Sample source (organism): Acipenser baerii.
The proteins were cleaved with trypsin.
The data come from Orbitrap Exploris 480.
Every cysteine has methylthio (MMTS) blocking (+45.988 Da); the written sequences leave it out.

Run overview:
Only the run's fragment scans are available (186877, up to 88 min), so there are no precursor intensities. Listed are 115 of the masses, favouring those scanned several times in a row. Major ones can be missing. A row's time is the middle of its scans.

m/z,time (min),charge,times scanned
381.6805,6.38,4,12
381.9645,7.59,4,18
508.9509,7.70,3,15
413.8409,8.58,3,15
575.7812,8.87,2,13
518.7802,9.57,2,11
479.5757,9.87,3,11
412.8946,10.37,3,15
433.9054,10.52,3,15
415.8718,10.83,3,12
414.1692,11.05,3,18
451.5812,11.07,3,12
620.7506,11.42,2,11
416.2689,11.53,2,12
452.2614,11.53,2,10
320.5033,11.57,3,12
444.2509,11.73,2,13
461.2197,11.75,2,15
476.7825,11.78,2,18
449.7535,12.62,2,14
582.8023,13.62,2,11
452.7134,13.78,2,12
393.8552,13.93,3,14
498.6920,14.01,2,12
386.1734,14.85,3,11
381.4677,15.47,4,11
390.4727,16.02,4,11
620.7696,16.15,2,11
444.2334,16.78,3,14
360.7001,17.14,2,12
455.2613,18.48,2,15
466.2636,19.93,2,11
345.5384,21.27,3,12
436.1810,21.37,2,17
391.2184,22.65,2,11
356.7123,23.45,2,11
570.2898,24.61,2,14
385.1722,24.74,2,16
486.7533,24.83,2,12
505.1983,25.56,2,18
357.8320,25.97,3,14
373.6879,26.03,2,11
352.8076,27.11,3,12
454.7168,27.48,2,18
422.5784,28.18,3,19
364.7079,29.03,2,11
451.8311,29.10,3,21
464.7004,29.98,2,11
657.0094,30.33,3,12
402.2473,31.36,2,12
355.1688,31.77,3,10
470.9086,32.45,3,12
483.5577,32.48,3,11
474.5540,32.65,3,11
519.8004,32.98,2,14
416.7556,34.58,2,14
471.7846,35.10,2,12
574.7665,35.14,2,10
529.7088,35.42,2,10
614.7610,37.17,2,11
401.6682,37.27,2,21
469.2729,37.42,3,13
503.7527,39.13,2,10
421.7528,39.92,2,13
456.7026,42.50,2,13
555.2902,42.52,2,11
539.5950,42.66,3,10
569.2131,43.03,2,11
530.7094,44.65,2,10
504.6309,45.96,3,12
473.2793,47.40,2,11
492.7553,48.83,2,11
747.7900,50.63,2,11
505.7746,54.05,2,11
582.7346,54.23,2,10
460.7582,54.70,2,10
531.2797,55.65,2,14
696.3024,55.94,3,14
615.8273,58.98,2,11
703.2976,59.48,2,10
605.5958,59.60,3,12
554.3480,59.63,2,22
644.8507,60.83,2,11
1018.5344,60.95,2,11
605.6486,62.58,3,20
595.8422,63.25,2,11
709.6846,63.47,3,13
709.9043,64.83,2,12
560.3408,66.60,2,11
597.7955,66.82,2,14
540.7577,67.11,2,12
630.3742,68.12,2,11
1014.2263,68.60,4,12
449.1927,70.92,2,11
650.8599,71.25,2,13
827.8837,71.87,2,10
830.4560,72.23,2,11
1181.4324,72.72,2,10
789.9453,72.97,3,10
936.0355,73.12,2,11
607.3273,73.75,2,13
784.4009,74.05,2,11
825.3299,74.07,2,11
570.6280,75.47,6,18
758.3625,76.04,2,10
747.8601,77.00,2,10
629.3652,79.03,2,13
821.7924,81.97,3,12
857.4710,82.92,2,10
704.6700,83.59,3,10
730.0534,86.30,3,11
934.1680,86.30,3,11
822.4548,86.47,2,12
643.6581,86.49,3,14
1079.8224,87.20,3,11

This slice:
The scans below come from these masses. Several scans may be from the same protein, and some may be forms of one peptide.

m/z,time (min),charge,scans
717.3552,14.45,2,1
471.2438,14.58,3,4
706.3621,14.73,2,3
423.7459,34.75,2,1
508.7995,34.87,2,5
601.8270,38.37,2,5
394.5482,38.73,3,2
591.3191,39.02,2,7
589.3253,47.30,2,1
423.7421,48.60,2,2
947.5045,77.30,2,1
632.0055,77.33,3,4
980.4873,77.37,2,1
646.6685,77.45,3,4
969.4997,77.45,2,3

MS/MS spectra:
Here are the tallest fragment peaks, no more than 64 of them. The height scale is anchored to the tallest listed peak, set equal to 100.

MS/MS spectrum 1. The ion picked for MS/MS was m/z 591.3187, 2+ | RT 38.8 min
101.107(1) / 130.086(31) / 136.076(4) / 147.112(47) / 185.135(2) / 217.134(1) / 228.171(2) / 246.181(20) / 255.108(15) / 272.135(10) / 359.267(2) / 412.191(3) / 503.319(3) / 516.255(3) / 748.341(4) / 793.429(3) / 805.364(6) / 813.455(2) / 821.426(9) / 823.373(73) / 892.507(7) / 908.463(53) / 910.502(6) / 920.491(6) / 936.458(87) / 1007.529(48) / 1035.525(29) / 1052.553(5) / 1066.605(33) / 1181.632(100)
Possible peptides:
#1 DRPFYSGLVK (confidence 99%)
From: Nucleoside diphosphate kinase (AOXY_G15774, A0AAD8D7A8, Acipenser oxyrinchus)
Marked peaks:
- K immonium, 101.11
- y1-NH3, 130.09
- Y immonium, 136.08
- y1, 147.11
- y2-H2O, 228.17
- y2, 246.18
- b2-NH3, 255.11
- b2, 272.14
- y3, 359.27
- b7 2+, 412.19
- y5, 503.32
- b4, 516.26
- b6-H2O, 748.34
- b7-H2O, 805.36
- y7, 813.46
- b7, 823.37
- a8, 908.46
- y8, 910.50
- b8, 936.46
- a9, 1007.53
- b9, 1035.53
- y9, 1066.61
- parent, 1181.63

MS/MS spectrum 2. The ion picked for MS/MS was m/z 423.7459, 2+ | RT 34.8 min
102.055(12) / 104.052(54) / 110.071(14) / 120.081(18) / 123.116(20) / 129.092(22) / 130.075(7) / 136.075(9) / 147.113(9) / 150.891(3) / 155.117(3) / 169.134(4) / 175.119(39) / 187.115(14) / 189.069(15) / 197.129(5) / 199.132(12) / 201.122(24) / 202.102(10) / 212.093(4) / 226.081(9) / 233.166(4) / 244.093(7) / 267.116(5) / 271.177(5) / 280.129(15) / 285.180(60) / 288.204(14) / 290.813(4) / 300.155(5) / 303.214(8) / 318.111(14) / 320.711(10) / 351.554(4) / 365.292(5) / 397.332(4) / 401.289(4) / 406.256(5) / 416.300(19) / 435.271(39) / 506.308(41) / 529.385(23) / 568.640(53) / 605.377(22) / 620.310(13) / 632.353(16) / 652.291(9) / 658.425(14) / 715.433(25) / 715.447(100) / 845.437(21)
Possible peptides:
#1 MGEIIKR (confidence 99%)
From: Nucleoside diphosphate kinase (AOXY_G15774, A0AAD8D7A8, Acipenser oxyrinchus)
Marked peaks:
- E immonium, 102.06
- M immonium, 104.05
- y1, 175.12
- b2, 189.07
- GEI internal, 300.16
- y2, 303.21
- b3, 318.11
- y5-H2O 2+, 320.71
- y3, 416.30
- y4, 529.39
- y5, 658.43
- y6, 715.45

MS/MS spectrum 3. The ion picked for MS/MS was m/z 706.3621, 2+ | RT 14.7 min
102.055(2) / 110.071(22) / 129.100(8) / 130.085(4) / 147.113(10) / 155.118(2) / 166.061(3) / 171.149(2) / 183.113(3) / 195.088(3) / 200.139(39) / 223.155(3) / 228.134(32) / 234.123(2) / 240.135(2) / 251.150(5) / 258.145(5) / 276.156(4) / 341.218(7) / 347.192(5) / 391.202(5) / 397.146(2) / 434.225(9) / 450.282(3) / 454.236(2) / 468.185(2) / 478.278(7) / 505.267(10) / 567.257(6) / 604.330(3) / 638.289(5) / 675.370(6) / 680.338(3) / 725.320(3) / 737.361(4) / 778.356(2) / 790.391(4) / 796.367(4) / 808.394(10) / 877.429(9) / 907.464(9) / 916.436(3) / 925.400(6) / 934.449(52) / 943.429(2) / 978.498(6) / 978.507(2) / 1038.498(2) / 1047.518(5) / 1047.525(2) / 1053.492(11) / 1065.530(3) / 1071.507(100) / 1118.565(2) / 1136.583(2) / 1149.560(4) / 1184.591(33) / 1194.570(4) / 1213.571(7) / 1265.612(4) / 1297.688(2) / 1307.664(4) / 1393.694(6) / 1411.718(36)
Possible peptides:
#1 NIIHGSDAVASAEK (confidence 75%)
#2 NLIHGSDAVASAEK (confidence 20%)
From: Nucleoside diphosphate kinase (AOXY_G15774, A0AAD8D7A8, Acipenser oxyrinchus)
Marked peaks, assuming the first:
- E immonium, 102.06
- H immonium, 110.07
- y1-NH3, 130.09
- y1, 147.11
- HG internal, 195.09
- a2, 200.14
- IH-CO internal, 223.16
- b2, 228.13
- IH internal, 251.15
- y2-H2O, 258.15
- y2, 276.16
- b3, 341.22
- y3, 347.19
- HGSD internal, 397.15
- y4, 434.23
- a4, 450.28
- b9 2+, 454.24
- b4, 478.28
- y5, 505.27
- y6, 604.33
- y7, 675.37
- b7, 737.36
- y8, 790.39
- b8, 808.39
- y9, 877.43
- b9, 907.46
- y10-H2O, 916.44
- y10, 934.45
- b10, 978.50
- b11-H2O, 1047.53
- y11-H2O, 1053.49
- b11, 1065.53
- y11, 1071.51
- b12-H2O, 1118.57
- y12, 1184.59
- b13, 1265.61
- y13, 1297.69
- parent, 1411.72

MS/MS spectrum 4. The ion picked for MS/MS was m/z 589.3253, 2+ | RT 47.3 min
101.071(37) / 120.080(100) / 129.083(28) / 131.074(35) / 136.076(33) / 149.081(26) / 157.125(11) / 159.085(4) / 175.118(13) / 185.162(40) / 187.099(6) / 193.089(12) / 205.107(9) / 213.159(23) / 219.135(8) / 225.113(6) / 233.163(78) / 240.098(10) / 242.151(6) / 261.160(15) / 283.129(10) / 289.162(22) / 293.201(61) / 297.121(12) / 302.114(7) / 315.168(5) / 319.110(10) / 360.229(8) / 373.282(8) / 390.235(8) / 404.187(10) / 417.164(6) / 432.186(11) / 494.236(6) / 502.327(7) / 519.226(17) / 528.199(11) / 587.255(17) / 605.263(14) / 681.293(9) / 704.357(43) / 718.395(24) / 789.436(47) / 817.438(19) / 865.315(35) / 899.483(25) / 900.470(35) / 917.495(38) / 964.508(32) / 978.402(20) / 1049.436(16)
Possible peptides:
#1 FLQASEELLK (confidence 85%)
From: Nucleoside diphosphate kinase (AOXY_G15774, A0AAD8D7A8, Acipenser oxyrinchus)
Marked peaks:
- Q immonium, 101.07
- F immonium, 120.08
- a2, 233.16
- b2, 261.16
- y3, 373.28
- ASEE internal, 417.16
- y4, 502.33
- y6, 718.40
- y7, 789.44
- y8-H2O, 899.48
- y8-NH3, 900.47
- y8, 917.50

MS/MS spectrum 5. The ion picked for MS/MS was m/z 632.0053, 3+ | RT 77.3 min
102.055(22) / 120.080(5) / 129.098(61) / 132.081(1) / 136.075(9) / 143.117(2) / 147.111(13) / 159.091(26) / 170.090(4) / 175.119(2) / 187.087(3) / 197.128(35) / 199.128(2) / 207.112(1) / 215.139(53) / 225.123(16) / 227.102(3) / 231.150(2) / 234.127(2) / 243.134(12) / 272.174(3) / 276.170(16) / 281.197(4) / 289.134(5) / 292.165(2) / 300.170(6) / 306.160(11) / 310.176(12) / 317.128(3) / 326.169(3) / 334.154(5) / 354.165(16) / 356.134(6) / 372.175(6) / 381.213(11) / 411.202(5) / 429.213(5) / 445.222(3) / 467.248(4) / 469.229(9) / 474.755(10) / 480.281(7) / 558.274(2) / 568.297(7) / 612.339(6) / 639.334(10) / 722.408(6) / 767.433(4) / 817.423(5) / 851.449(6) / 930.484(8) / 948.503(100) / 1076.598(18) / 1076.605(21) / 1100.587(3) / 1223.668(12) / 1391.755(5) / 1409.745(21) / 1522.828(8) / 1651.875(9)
Possible peptides:
#1 EIELWFKPEELVAYK (confidence 99%)
From: a variant or close relative of Nucleoside diphosphate kinase (AOXY_G15774, A0AAD8D7A8, Acipenser oxyrinchus)
Marked peaks:
- a1, 102.06
- F immonium, 120.08
- Y immonium, 136.08
- y1, 147.11
- W immonium, 159.09
- a2, 215.14
- b2-H2O, 225.12
- PE internal, 227.10
- b2, 243.13
- LW-CO internal, 272.17
- FK internal, 276.17
- y2-H2O, 292.17
- LW internal, 300.17
- WF-CO internal, 306.16
- y2, 310.18
- WF internal, 334.15
- b3-H2O, 354.17
- b3, 372.18
- y3, 381.21
- ELW-H2O internal, 411.20
- ELW internal, 429.21
- b4-H2O, 467.25
- PEEL internal, 469.23
- y8 2+, 474.76
- y4, 480.28
- PEELV internal, 568.30
- y10 2+, 612.34
- PEELVA internal, 639.33
- y6, 722.41
- y7, 851.45
- y8-H2O, 930.48
- y8, 948.50
- y9, 1076.60
- y10, 1223.67
- y11, 1409.75
- y12, 1522.83
- y13, 1651.88

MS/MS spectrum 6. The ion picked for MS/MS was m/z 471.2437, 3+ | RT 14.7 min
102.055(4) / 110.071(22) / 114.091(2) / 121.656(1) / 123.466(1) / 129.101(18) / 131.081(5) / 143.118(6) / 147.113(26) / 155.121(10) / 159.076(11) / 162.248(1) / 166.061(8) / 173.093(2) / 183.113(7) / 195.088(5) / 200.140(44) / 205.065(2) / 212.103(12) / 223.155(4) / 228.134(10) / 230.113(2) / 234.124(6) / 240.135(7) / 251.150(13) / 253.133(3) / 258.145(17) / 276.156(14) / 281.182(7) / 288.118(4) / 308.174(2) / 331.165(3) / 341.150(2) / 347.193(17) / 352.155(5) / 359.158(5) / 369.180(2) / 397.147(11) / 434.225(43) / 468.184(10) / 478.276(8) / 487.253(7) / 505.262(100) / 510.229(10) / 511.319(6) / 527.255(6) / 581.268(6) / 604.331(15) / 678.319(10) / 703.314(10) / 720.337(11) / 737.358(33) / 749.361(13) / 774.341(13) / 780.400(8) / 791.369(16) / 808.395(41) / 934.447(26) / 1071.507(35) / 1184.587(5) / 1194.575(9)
Possible peptides:
#1 NIIHGSDAVASAEK (confidence 75%)
#2 NLIHGSDAVASAEK (confidence 20%)
From: Nucleoside diphosphate kinase (AOXY_G15774, A0AAD8D7A8, Acipenser oxyrinchus)
Marked peaks, assuming the first:
- E immonium, 102.06
- H immonium, 110.07
- y1-H2O, 129.10
- AS-CO internal, 131.08
- y1, 147.11
- AS internal, 159.08
- HG internal, 195.09
- a2, 200.14
- ASA-H2O internal, 212.10
- IH-CO internal, 223.16
- b2, 228.13
- ASA internal, 230.11
- IH internal, 251.15
- y5 2+, 253.13
- y2-H2O, 258.15
- y2, 276.16
- SAE internal, 288.12
- IHG internal, 308.17
- y3, 347.19
- ASAE internal, 359.16
- b7 2+, 369.18
- HGSD internal, 397.15
- y4, 434.23
- b4, 478.28
- y5-H2O, 487.25
- y5, 505.26
- y11-H2O 2+, 527.26
- y6, 604.33
- b7-NH3, 720.34
- b7, 737.36
- a8, 780.40
- b8-NH3, 791.37
- b8, 808.40
- y10, 934.45
- y11, 1071.51
- y12, 1184.59

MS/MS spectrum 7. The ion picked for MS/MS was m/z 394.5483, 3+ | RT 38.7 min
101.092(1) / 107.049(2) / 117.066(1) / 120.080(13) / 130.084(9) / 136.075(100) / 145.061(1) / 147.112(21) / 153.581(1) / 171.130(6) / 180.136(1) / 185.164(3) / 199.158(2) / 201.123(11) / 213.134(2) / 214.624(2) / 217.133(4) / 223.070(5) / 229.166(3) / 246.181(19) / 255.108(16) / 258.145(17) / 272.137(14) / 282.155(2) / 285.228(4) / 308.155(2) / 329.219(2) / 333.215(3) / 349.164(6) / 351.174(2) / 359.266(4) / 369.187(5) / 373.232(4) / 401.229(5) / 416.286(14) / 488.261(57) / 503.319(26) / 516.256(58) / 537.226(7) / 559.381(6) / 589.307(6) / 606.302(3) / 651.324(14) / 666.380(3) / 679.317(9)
The same neutral mass as scan 1, in a different charge state and at about the same time. Recurring here: that scan's b2, b4, y1, y2, y3 and y5.
Possible peptides:
#1 DRPFYSGLVK (confidence 99%)
From: Nucleoside diphosphate kinase (AOXY_G15774, A0AAD8D7A8, Acipenser oxyrinchus)
Marked peaks:
- SG-CO internal, 117.07
- F immonium, 120.08
- Y immonium, 136.08
- SG internal, 145.06
- y1, 147.11
- y3 2+, 180.14
- y2, 246.18
- b2-NH3, 255.11
- SGL internal, 258.15
- b2, 272.14
- b3-H2O, 351.17
- y3, 359.27
- b3, 369.19
- RPF internal, 401.23
- y4, 416.29
- a4, 488.26
- y5, 503.32
- b4, 516.26
- a5, 651.32
- y6, 666.38
- b5, 679.32

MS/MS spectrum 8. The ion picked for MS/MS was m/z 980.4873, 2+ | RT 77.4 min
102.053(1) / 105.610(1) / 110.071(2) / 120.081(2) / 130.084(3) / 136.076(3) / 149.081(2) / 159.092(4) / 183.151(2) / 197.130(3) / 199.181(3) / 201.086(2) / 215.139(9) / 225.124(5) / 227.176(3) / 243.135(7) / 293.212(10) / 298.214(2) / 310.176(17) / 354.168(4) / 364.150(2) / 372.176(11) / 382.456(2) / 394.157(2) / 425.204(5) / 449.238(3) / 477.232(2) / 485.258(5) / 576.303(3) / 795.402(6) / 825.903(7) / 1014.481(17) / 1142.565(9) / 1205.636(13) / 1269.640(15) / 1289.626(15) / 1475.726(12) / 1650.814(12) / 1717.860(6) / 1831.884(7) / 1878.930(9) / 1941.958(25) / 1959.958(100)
Possible peptides:
#1 EIELWFKPEELVDYK with a sodium ion in place of a proton (+21.982 Da); the site is not settled (confidence 90%)
From: Nucleoside diphosphate kinase (AOXY_G15774, A0AAD8D7A8, Acipenser oxyrinchus)
Marked peaks:
- a1, 102.05
- F immonium, 120.08
- y1-NH3, 130.08
- Y immonium, 136.08
- W immonium, 159.09
- a2, 215.14
- b2-H2O, 225.12
- b2, 243.14
- y2, 310.18
- b3-H2O, 354.17
- b3, 372.18
- E(na)EL internal, 394.16
- y3, 425.20
- b4, 485.26
- b13 2+, 825.90
- y8, 1014.48
- y9, 1142.57
- y10, 1289.63
- y11, 1475.73
- b13, 1650.81
- y13, 1717.86

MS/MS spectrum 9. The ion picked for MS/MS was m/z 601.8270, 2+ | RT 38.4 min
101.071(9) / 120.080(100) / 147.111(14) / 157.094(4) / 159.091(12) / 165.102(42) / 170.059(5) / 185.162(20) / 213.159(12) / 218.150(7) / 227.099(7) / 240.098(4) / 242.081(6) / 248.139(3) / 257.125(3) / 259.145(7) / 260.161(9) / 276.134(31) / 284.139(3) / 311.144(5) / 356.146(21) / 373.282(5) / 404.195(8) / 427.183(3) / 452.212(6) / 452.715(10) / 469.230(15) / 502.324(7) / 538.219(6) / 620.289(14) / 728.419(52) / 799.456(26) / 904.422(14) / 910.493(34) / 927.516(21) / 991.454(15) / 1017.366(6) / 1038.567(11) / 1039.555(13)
Possible peptides:
#1 FQQAPEELLK (confidence 99%)
From: Nucleoside diphosphate kinase (AOXY_G15774, A0AAD8D7A8, Acipenser oxyrinchus)
Marked peaks:
- Q immonium, 101.07
- F immonium, 120.08
- y1, 147.11
- a2, 248.14
- QQ internal, 257.13
- b2, 276.13
- PEE internal, 356.15
- y3, 373.28
- b3, 404.20
- APEE internal, 427.18
- PEEL internal, 469.23
- y4, 502.32
- y6, 728.42
- y7, 799.46
- y8-NH3, 910.49
- y8, 927.52

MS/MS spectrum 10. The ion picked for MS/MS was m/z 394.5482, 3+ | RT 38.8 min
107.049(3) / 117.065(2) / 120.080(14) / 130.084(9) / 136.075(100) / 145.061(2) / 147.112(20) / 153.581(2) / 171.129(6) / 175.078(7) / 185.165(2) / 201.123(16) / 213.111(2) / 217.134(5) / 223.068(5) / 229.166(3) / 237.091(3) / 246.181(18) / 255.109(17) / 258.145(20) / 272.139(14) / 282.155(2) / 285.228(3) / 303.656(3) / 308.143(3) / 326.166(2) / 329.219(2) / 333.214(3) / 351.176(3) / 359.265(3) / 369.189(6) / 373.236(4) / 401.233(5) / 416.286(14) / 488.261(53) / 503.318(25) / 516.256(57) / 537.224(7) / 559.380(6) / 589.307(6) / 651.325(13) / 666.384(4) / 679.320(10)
The same neutral mass as scan 1, in a different charge state and at about the same time. The peaks in common include scan 1's b2, b4, y1, y2, y3 and y5.
Possible peptides:
#1 DRPFYSGLVK (confidence 99%)
From: Nucleoside diphosphate kinase (AOXY_G15774, A0AAD8D7A8, Acipenser oxyrinchus)
Marked peaks:
- SG-CO internal, 117.07
- F immonium, 120.08
- y1-NH3, 130.08
- Y immonium, 136.08
- SG internal, 145.06
- y1, 147.11
- y2, 246.18
- b2-NH3, 255.11
- SGL internal, 258.15
- b2, 272.14
- b3-H2O, 351.18
- y3, 359.27
- b3, 369.19
- RPF internal, 401.23
- y4, 416.29
- a4, 488.26
- y5, 503.32
- b4, 516.26
- a5, 651.33
- y6, 666.38
- b5, 679.32

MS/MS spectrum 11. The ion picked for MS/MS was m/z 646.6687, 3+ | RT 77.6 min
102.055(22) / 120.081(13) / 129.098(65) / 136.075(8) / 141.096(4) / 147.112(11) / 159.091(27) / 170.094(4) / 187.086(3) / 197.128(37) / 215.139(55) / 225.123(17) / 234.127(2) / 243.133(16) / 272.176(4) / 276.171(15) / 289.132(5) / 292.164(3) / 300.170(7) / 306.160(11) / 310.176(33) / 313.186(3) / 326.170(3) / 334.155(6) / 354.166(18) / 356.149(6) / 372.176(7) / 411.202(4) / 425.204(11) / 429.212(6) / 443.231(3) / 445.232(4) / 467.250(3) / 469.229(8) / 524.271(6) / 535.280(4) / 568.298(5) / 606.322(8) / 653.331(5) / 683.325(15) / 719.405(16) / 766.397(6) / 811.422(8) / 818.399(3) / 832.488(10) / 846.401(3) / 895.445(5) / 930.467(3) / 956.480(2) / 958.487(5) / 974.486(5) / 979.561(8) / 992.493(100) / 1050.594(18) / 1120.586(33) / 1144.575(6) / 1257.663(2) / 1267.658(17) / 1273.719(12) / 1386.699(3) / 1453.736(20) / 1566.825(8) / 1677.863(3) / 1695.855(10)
Compared with scan 8, the neutral mass is about 21.98 Da lighter. Shared peaks include scan 8's b2, b3, y2 and y3. Shifted by that mass: scan 8's y8 to 992.49, y9 to 1120.59, y10 to 1267.66, y11 to 1453.74, y13 to 1695.86.
Possible peptides:
#1 EIELWFKPEELVDYK (confidence 99%)
From: Nucleoside diphosphate kinase (AOXY_G15774, A0AAD8D7A8, Acipenser oxyrinchus)
Marked peaks:
- a1, 102.06
- F immonium, 120.08
- Y immonium, 136.08
- y1, 147.11
- W immonium, 159.09
- a2, 215.14
- b2-H2O, 225.12
- b2, 243.13
- LW-CO internal, 272.18
- FK internal, 276.17
- y2-H2O, 292.16
- LW internal, 300.17
- WF-CO internal, 306.16
- y2, 310.18
- WF internal, 334.16
- b3-H2O, 354.17
- b3, 372.18
- ELW-H2O internal, 411.20
- y3, 425.20
- ELW internal, 429.21
- b4-H2O, 467.25
- PEEL internal, 469.23
- y4, 524.27
- PEELV internal, 568.30
- b5-H2O, 653.33
- PEELVD internal, 683.33
- y6, 766.40
- b6, 818.40
- y7, 895.45
- y8-H2O, 974.49
- y8, 992.49
- y9, 1120.59
- y10, 1267.66
- y11, 1453.74
- y12, 1566.83
- y13-H2O, 1677.86
- y13, 1695.86
Likely also present: QIAFILAATSTR [z=2] - b3 313.19, y5 535.28, y6 606.32, y7 719.41, y8 832.49, y9 979.56, y10 1050.59

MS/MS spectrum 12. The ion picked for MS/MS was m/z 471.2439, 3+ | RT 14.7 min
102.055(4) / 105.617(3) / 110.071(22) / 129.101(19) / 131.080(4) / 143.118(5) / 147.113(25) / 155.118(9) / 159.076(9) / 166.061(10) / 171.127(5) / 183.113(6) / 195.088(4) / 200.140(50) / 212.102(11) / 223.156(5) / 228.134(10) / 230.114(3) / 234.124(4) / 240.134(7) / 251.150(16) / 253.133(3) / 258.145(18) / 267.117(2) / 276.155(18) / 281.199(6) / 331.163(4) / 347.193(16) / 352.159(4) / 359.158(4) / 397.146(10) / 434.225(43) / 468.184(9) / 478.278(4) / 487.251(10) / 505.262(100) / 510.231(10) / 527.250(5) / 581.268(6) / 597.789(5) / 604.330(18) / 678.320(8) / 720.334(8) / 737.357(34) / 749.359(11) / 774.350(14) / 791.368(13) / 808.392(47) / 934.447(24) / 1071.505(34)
Possible peptides:
#1 NIIHGSDAVASAEK (confidence 75%)
#2 NLIHGSDAVASAEK (confidence 20%)
From: Nucleoside diphosphate kinase (AOXY_G15774, A0AAD8D7A8, Acipenser oxyrinchus)
Marked peaks, assuming the first:
- E immonium, 102.06
- H immonium, 110.07
- y1-H2O, 129.10
- AS-CO internal, 131.08
- y1, 147.11
- AS internal, 159.08
- HG internal, 195.09
- a2, 200.14
- ASA-H2O internal, 212.10
- IH-CO internal, 223.16
- b2, 228.13
- ASA internal, 230.11
- IH internal, 251.15
- y5 2+, 253.13
- y2-H2O, 258.15
- y2, 276.16
- y3, 347.19
- ASAE internal, 359.16
- HGSD internal, 397.15
- y4, 434.23
- b4, 478.28
- y5-H2O, 487.25
- y5, 505.26
- y11-H2O 2+, 527.25
- y6, 604.33
- b7-NH3, 720.33
- b7, 737.36
- b8-NH3, 791.37
- b8, 808.39
- y10, 934.45
- y11, 1071.51

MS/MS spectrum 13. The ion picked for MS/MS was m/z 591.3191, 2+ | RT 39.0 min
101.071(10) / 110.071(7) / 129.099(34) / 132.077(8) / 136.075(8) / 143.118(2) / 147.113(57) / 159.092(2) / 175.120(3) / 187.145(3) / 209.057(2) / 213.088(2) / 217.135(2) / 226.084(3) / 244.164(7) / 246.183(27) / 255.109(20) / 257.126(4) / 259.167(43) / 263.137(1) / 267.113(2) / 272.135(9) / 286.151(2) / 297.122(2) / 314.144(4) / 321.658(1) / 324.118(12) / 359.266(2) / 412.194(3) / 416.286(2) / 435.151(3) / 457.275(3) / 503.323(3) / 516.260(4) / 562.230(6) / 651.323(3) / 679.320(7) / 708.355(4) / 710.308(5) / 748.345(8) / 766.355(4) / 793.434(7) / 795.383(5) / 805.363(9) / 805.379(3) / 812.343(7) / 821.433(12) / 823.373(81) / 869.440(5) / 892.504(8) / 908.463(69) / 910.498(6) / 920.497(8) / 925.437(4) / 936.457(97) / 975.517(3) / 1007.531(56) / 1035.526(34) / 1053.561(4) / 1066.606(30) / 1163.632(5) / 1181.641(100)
The same neutral mass as scan 7, in a different charge state and at about the same time. Recurring here: scan 7's b2, b4, b5, y1, y2, y3, y4 and y5.
Possible peptides:
#1 DRPFYSGLVK (confidence 99%)
From: Nucleoside diphosphate kinase (AOXY_G15774, A0AAD8D7A8, Acipenser oxyrinchus)
Marked peaks:
- Y immonium, 136.08
- y1, 147.11
- y2, 246.18
- b2-NH3, 255.11
- b2, 272.14
- y3, 359.27
- b7 2+, 412.19
- y4, 416.29
- y5, 503.32
- b4, 516.26
- a5, 651.32
- b5, 679.32
- b6-H2O, 748.35
- b6, 766.36
- a7, 795.38
- b7-H2O, 805.36
- b7, 823.37
- y8-H2O, 892.50
- a8, 908.46
- y8, 910.50
- b8, 936.46
- a9, 1007.53
- b9, 1035.53
- y9, 1066.61

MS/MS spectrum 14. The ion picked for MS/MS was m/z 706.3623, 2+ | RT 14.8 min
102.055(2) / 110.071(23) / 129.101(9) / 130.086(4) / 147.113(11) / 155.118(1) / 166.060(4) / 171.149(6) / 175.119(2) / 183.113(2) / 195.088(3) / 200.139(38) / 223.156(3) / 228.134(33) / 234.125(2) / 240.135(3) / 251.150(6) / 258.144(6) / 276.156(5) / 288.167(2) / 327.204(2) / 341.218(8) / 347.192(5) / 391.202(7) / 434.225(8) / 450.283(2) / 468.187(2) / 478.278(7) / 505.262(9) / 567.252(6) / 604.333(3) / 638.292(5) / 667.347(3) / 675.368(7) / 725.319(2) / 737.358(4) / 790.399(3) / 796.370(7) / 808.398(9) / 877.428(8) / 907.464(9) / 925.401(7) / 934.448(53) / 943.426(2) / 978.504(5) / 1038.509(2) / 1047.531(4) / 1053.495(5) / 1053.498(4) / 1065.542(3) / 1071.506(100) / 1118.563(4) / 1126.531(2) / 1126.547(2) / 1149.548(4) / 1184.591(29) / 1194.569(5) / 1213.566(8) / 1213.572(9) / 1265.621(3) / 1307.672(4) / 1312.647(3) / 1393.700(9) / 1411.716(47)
Possible peptides:
#1 NIIHGSDAVASAEK (confidence 75%)
#2 NLIHGSDAVASAEK (confidence 20%)
From: Nucleoside diphosphate kinase (AOXY_G15774, A0AAD8D7A8, Acipenser oxyrinchus)
Marked peaks, assuming the first:
- E immonium, 102.06
- H immonium, 110.07
- y1-H2O, 129.10
- y1-NH3, 130.09
- y1, 147.11
- HG internal, 195.09
- a2, 200.14
- IH-CO internal, 223.16
- b2, 228.13
- IH internal, 251.15
- y2-H2O, 258.14
- y2, 276.16
- b3, 341.22
- y3, 347.19
- y4, 434.23
- a4, 450.28
- b4, 478.28
- y5, 505.26
- y6, 604.33
- y7, 675.37
- b7, 737.36
- y8, 790.40
- b8, 808.40
- y9, 877.43
- b9, 907.46
- y10, 934.45
- b10, 978.50
- b11-H2O, 1047.53
- y11-H2O, 1053.50
- b11, 1065.54
- y11, 1071.51
- b12-H2O, 1118.56
- y12, 1184.59
- b13, 1265.62
- parent, 1411.72

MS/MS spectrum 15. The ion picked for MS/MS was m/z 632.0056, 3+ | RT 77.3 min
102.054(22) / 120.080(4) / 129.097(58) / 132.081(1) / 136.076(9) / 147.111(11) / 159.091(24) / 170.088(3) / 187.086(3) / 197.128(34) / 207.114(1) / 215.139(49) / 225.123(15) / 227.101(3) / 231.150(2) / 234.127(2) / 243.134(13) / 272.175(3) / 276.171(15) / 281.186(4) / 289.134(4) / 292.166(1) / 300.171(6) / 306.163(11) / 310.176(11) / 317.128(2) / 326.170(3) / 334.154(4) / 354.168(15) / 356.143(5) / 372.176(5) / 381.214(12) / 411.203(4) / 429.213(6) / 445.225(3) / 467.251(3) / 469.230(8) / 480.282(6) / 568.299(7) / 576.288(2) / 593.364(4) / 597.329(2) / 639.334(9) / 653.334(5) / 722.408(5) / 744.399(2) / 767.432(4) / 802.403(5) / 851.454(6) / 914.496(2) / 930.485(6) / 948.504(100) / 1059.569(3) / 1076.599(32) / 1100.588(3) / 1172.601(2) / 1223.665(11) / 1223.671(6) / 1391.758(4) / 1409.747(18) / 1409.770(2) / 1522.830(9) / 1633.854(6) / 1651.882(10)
The same precursor as scan 5 and at about the same time. Recurring here: scan 5's y6, y7, y8, y9, y10, y11, y12 and y13.
Possible peptides:
#1 EIELWFKPEELVAYK (confidence 99%)
From: a variant or close relative of Nucleoside diphosphate kinase (AOXY_G15774, A0AAD8D7A8, Acipenser oxyrinchus)
Marked peaks:
- a1, 102.05
- F immonium, 120.08
- Y immonium, 136.08
- y1, 147.11
- W immonium, 159.09
- a2, 215.14
- b2-H2O, 225.12
- PE internal, 227.10
- b2, 243.13
- LW-CO internal, 272.18
- FK internal, 276.17
- y2-H2O, 292.17
- LW internal, 300.17
- y2, 310.18
- WF internal, 334.15
- b3-H2O, 354.17
- PEE internal, 356.14
- b3, 372.18
- y3, 381.21
- ELW-H2O internal, 411.20
- ELW internal, 429.21
- b4-H2O, 467.25
- PEEL internal, 469.23
- y4, 480.28
- PEELV internal, 568.30
- y5, 593.36
- PEELVA internal, 639.33
- b5-H2O, 653.33
- y6, 722.41
- y7, 851.45
- y8-H2O, 930.49
- y8, 948.50
- y9-NH3, 1059.57
- y9, 1076.60
- b9, 1172.60
- y10, 1223.67
- y11, 1409.75
- y12, 1522.83
- y13-H2O, 1633.85
- y13, 1651.88

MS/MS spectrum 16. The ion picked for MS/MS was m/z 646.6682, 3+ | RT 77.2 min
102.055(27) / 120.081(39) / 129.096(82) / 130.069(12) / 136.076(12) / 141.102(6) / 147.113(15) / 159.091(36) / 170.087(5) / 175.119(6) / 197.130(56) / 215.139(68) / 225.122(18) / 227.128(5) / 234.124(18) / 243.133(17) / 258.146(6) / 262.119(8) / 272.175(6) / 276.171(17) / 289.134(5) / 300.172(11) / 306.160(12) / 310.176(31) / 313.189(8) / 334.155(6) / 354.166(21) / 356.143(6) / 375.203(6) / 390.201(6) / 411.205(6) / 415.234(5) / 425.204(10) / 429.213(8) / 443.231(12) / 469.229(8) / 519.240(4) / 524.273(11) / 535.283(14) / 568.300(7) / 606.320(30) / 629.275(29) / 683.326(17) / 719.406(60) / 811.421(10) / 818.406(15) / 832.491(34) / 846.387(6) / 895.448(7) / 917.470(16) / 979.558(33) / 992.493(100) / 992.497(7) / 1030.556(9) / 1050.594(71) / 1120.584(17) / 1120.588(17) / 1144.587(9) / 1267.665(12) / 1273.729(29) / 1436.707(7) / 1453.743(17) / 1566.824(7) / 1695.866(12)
Same precursor as scan 11 and at about the same time. Shared peaks include that scan's y4, y7, y8, y9, y10, y11, y12 and y13.
Possible peptides:
#1 EIELWFKPEELVDYK (confidence 99%)
From: Nucleoside diphosphate kinase (AOXY_G15774, A0AAD8D7A8, Acipenser oxyrinchus)
Marked peaks:
- a1, 102.06
- F immonium, 120.08
- Y immonium, 136.08
- y1, 147.11
- W immonium, 159.09
- a2, 215.14
- b2-H2O, 225.12
- b2, 243.13
- LW-CO internal, 272.18
- FK internal, 276.17
- LW internal, 300.17
- WF-CO internal, 306.16
- y2, 310.18
- WF internal, 334.16
- b3-H2O, 354.17
- PEE internal, 356.14
- ELW-H2O internal, 411.21
- y3, 425.20
- ELW internal, 429.21
- PEEL internal, 469.23
- y4, 524.27
- PEELV internal, 568.30
- PEELVD internal, 683.33
- b6, 818.41
- y7, 895.45
- y8, 992.49
- y9, 1120.59
- y10, 1267.67
- y11-NH3, 1436.71
- y11, 1453.74
- y12, 1566.82
- y13, 1695.87
Likely also present: QIAFILAATSTR [z=2] - y1 175.12, b3 313.19, y5 535.28, y6 606.32, y7 719.41, y8 832.49, y9 979.56, y10 1050.59

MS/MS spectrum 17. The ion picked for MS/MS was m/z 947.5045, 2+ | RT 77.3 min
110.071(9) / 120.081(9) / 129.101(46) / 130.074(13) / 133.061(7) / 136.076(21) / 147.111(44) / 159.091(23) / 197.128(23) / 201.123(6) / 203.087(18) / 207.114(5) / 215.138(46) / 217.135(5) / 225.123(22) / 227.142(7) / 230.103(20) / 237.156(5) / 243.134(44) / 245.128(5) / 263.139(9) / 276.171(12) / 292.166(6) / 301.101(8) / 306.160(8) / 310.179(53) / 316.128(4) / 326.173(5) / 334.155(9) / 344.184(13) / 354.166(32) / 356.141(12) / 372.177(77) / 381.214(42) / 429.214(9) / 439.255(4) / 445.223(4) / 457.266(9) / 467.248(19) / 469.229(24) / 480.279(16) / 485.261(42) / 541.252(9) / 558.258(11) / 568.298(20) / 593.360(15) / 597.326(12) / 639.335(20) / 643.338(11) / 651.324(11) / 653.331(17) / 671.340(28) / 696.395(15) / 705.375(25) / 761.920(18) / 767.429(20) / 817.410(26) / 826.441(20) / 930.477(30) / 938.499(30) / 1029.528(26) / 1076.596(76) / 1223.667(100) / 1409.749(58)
Same neutral mass as scan 5, at another charge and at about the same time. Shared peaks include that scan's b3, y1, y2, y3, y4, y9, y10 and y11.
Possible peptides:
#1 EIELWFKPEELVAYK (confidence 99%)
From: a variant or close relative of Nucleoside diphosphate kinase (AOXY_G15774, A0AAD8D7A8, Acipenser oxyrinchus)
Marked peaks:
- F immonium, 120.08
- y1-H2O, 129.10
- Y immonium, 136.08
- y1, 147.11
- W immonium, 159.09
- a2, 215.14
- b2-H2O, 225.12
- b2, 243.13
- FK internal, 276.17
- y2-H2O, 292.17
- WF-CO internal, 306.16
- y2, 310.18
- WF internal, 334.16
- a3, 344.18
- b3-H2O, 354.17
- b3, 372.18
- y3, 381.21
- ELW internal, 429.21
- a4, 457.27
- b4-H2O, 467.25
- PEEL internal, 469.23
- y4, 480.28
- b4, 485.26
- PEELV internal, 568.30
- y5, 593.36
- PEELVA internal, 639.34
- b10 2+, 651.32
- b5-H2O, 653.33
- b5, 671.34
- y11 2+, 705.38
- y12 2+, 761.92
- y13 2+, 826.44
- parent-H2O 2+, 938.50
- y9, 1076.60
- y10, 1223.67
- y11, 1409.75

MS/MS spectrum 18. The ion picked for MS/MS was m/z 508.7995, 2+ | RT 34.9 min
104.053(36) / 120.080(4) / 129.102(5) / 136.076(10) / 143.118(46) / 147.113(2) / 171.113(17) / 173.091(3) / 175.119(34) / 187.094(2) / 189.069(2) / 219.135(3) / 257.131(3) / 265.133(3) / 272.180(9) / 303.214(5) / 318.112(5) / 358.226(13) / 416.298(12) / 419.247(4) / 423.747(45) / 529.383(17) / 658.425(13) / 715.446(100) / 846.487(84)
Relative to scan 2, the neutral mass is about 170.11 Da heavier. Recurring here: that scan's y1, y2, y3, y4, y5 and y6.
Possible peptides:
#1 GLMGEIIKR (confidence 99%)
From: Nucleoside diphosphate kinase (AOXY_G15774, A0AAD8D7A8, Acipenser oxyrinchus)
Marked peaks:
- M immonium, 104.05
- a2, 143.12
- b2, 171.11
- y1, 175.12
- MG internal, 189.07
- y2, 303.21
- MGE internal, 318.11
- y6 2+, 358.23
- y3, 416.30
- y7 2+, 423.75
- y4, 529.38
- y5, 658.43
- y6, 715.45
- y7, 846.49

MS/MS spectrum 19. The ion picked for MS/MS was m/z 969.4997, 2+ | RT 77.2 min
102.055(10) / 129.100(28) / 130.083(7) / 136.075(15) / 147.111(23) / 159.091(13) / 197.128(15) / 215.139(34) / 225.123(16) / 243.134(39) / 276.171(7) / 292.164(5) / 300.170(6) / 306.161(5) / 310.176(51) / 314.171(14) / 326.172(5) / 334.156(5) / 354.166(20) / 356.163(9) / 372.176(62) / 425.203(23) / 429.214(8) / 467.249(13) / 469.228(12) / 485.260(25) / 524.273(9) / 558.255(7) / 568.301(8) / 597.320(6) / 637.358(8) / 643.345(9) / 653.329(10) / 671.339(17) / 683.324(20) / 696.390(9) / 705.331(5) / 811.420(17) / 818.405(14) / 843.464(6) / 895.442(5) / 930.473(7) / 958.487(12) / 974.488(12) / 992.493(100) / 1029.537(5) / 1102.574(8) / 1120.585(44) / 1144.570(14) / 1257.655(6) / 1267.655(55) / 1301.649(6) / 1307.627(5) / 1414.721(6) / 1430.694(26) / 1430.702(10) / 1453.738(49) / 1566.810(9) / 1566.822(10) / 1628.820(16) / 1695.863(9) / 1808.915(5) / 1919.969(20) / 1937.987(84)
Same neutral mass as scan 11, in a different charge state and at about the same time. The peaks in common include that scan's y4, y7, y8, y9, y10, y11, y12 and y13.
Possible peptides:
#1 EIELWFKPEELVDYK (confidence 99%)
From: Nucleoside diphosphate kinase (AOXY_G15774, A0AAD8D7A8, Acipenser oxyrinchus)
Marked peaks:
- a1, 102.06
- Y immonium, 136.08
- y1, 147.11
- W immonium, 159.09
- a2, 215.14
- b2-H2O, 225.12
- b2, 243.13
- FK internal, 276.17
- y2-H2O, 292.16
- LW internal, 300.17
- WF-CO internal, 306.16
- y2, 310.18
- WF internal, 334.16
- b3-H2O, 354.17
- b3, 372.18
- y3, 425.20
- ELW internal, 429.21
- b4-H2O, 467.25
- PEEL internal, 469.23
- b4, 485.26
- y4, 524.27
- PEELV internal, 568.30
- y5, 637.36
- a5, 643.35
- b5-H2O, 653.33
- b5, 671.34
- PEELVD internal, 683.32
- b6, 818.41
- y7, 895.44
- y8-H2O, 974.49
- y8, 992.49
- y9-H2O, 1102.57
- y9, 1120.59
- y10, 1267.66
- b10, 1301.65
- b11, 1414.72
- y11, 1453.74
- y12, 1566.82
- b13, 1628.82
- y13, 1695.86
- parent, 1937.99

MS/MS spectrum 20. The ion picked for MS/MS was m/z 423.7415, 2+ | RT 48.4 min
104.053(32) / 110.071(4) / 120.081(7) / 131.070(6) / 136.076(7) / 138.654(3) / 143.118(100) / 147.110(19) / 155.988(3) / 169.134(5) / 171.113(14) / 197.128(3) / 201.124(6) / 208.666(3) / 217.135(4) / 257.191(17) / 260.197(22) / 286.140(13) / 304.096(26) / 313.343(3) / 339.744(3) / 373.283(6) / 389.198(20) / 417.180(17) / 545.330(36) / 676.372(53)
Possible peptides:
#1 GLMGDIIK (confidence 98%)
From: Nucleoside diphosphate kinase (AOXY_G15774, A0AAD8D7A8, Acipenser oxyrinchus)
Marked peaks:
- M immonium, 104.05
- a2, 143.12
- y1, 147.11
- b2, 171.11
- y2, 260.20
- GDI internal, 286.14
- MGD internal, 304.10
- y3, 373.28
- LMGD internal, 417.18
- y5, 545.33
- y6, 676.37

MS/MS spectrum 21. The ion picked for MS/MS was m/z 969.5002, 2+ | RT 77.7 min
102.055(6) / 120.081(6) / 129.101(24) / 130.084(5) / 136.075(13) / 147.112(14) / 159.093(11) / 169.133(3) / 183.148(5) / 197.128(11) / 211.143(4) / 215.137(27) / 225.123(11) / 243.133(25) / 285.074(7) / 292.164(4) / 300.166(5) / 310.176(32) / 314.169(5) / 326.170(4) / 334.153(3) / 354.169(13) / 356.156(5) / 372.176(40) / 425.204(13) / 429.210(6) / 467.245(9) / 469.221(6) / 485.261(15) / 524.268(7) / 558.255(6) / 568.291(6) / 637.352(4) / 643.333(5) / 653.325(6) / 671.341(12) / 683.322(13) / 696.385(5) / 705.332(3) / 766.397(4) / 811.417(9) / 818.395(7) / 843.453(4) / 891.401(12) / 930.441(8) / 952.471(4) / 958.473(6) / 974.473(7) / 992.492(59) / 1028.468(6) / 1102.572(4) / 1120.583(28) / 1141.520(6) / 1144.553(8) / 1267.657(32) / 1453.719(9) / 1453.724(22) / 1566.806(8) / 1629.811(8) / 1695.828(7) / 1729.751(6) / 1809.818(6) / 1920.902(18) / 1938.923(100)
Same precursor as scan 19 and at about the same time. The peaks in common include that scan's y3, y4, y5, y8, y9, y10, y11 and y12.
Possible peptides:
#1 EIELWFKPEELVDYK (confidence 99%)
From: Nucleoside diphosphate kinase (AOXY_G15774, A0AAD8D7A8, Acipenser oxyrinchus)
Marked peaks:
- a1, 102.06
- F immonium, 120.08
- y1-H2O, 129.10
- y1-NH3, 130.08
- Y immonium, 136.08
- y1, 147.11
- W immonium, 159.09
- a2, 215.14
- b2-H2O, 225.12
- b2, 243.13
- y2-H2O, 292.16
- y2, 310.18
- WF internal, 334.15
- b3-H2O, 354.17
- b3, 372.18
- y3, 425.20
- ELW internal, 429.21
- b4-H2O, 467.25
- b4, 485.26
- y4, 524.27
- y5, 637.35
- b5-H2O, 653.33
- b5, 671.34
- PEELVD internal, 683.32
- y6, 766.40
- b6, 818.40
- y8-H2O, 974.47
- y8, 992.49
- y9-H2O, 1102.57
- y9, 1120.58
- y10, 1267.66
- y11, 1453.72
- y12, 1566.81

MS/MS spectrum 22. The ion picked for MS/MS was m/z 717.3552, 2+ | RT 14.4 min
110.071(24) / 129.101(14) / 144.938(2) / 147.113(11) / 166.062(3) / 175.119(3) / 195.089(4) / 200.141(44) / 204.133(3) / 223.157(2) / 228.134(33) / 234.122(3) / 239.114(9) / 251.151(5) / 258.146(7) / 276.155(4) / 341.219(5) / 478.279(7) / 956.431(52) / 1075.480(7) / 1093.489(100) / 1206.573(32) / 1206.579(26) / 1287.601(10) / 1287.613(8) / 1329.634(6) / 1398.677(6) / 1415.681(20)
Possible peptides:
#1 NIIHGSDAVASAEK and a sodium ion in place of a proton (+21.982 Da), position not fixed by the fragments (confidence 40%)
From: Nucleoside diphosphate kinase (AOXY_G15774, A0AAD8D7A8, Acipenser oxyrinchus), if the peptide is right
Marked peaks:
- H immonium, 110.07
- y1-H2O, 129.10
- y1, 147.11
- HG internal, 195.09
- a2, 200.14
- IH-CO internal, 223.16
- b2, 228.13
- IH internal, 251.15
- y2-H2O, 258.15
- y2, 276.16
- b3, 341.22
- b4, 478.28
- y10, 956.43
- y11-H2O, 1075.48
- y11, 1093.49
- y12, 1206.57
- b13, 1287.60

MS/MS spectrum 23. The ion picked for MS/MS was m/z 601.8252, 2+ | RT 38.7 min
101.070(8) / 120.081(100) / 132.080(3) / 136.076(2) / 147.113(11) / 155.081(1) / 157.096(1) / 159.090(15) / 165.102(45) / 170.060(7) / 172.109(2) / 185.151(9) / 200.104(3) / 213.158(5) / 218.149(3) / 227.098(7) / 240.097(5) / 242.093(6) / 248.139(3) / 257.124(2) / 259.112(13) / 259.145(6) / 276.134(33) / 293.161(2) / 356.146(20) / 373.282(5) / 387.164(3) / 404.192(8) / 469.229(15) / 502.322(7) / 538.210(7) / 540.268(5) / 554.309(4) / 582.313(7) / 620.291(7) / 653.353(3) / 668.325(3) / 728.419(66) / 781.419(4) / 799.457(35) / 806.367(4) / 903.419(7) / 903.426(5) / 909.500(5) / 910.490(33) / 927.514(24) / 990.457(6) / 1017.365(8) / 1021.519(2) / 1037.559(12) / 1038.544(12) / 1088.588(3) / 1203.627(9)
Same precursor as scan 9 and at about the same time. Shared peaks include scan 9's b2, b3, y1, y3, y4, y6, y7 and y8.
Possible peptides:
#1 FQQAPEELLK (confidence 99%)
From: Nucleoside diphosphate kinase (AOXY_G15774, A0AAD8D7A8, Acipenser oxyrinchus)
Marked peaks:
- Q immonium, 101.07
- F immonium, 120.08
- y1, 147.11
- QA-CO internal, 172.11
- QA internal, 200.10
- a2, 248.14
- QQ internal, 257.12
- b2, 276.13
- PEE internal, 356.15
- y3, 373.28
- b3-NH3, 387.16
- b3, 404.19
- PEEL internal, 469.23
- y4, 502.32
- PEELL internal, 582.31
- y6, 728.42
- y7, 799.46
- y8-H2O, 909.50
- y8-NH3, 910.49
- y8, 927.51
- y9-H2O, 1037.56

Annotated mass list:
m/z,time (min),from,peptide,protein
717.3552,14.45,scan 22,NIIHGSDAVASAEK with a sodium ion in place of a proton (+21.982 Da) (unlocalised) (only a guess),"Nucleoside diphosphate kinase (A0AAD8D7A8), if the peptide is right"
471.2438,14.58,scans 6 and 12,NIIHGSDAVASAEK (I or L uncertain),Nucleoside diphosphate kinase (A0AAD8D7A8)
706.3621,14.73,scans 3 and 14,NIIHGSDAVASAEK (I or L uncertain),Nucleoside diphosphate kinase (A0AAD8D7A8)
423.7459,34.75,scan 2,MGEIIKR,Nucleoside diphosphate kinase (A0AAD8D7A8)
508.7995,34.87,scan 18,GLMGEIIKR,Nucleoside diphosphate kinase (A0AAD8D7A8)
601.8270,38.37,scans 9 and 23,FQQAPEELLK,Nucleoside diphosphate kinase (A0AAD8D7A8)
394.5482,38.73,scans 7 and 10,DRPFYSGLVK,Nucleoside diphosphate kinase (A0AAD8D7A8)
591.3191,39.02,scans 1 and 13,DRPFYSGLVK,Nucleoside diphosphate kinase (A0AAD8D7A8)
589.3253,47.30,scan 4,FLQASEELLK,Nucleoside diphosphate kinase (A0AAD8D7A8)
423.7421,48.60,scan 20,GLMGDIIK,Nucleoside diphosphate kinase (A0AAD8D7A8)
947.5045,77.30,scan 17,EIELWFKPEELVAYK,a variant or close relative of Nucleoside diphosphate kinase (A0AAD8D7A8)
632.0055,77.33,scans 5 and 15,EIELWFKPEELVAYK,a variant or close relative of Nucleoside diphosphate kinase (A0AAD8D7A8)
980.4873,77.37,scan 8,"EIELWFKPEELVDYK plus a sodium ion in place of a proton (+21.982 Da), site not determined",Nucleoside diphosphate kinase (A0AAD8D7A8)
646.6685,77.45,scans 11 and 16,EIELWFKPEELVDYK,Nucleoside diphosphate kinase (A0AAD8D7A8)
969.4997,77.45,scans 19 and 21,EIELWFKPEELVDYK,Nucleoside diphosphate kinase (A0AAD8D7A8)

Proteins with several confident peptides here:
- Scans 1, 2, 3, 4, 5, 6, 7, 8, 9, 10, 11, 12, 13, 14, 15, 16, 17, 18, 19, 20, 21 and 23: 9 peptides of Nucleoside diphosphate kinase (AOXY_G15774, A0AAD8D7A8, Acipenser oxyrinchus) or of its close relatives. Scan 22 may belong here too.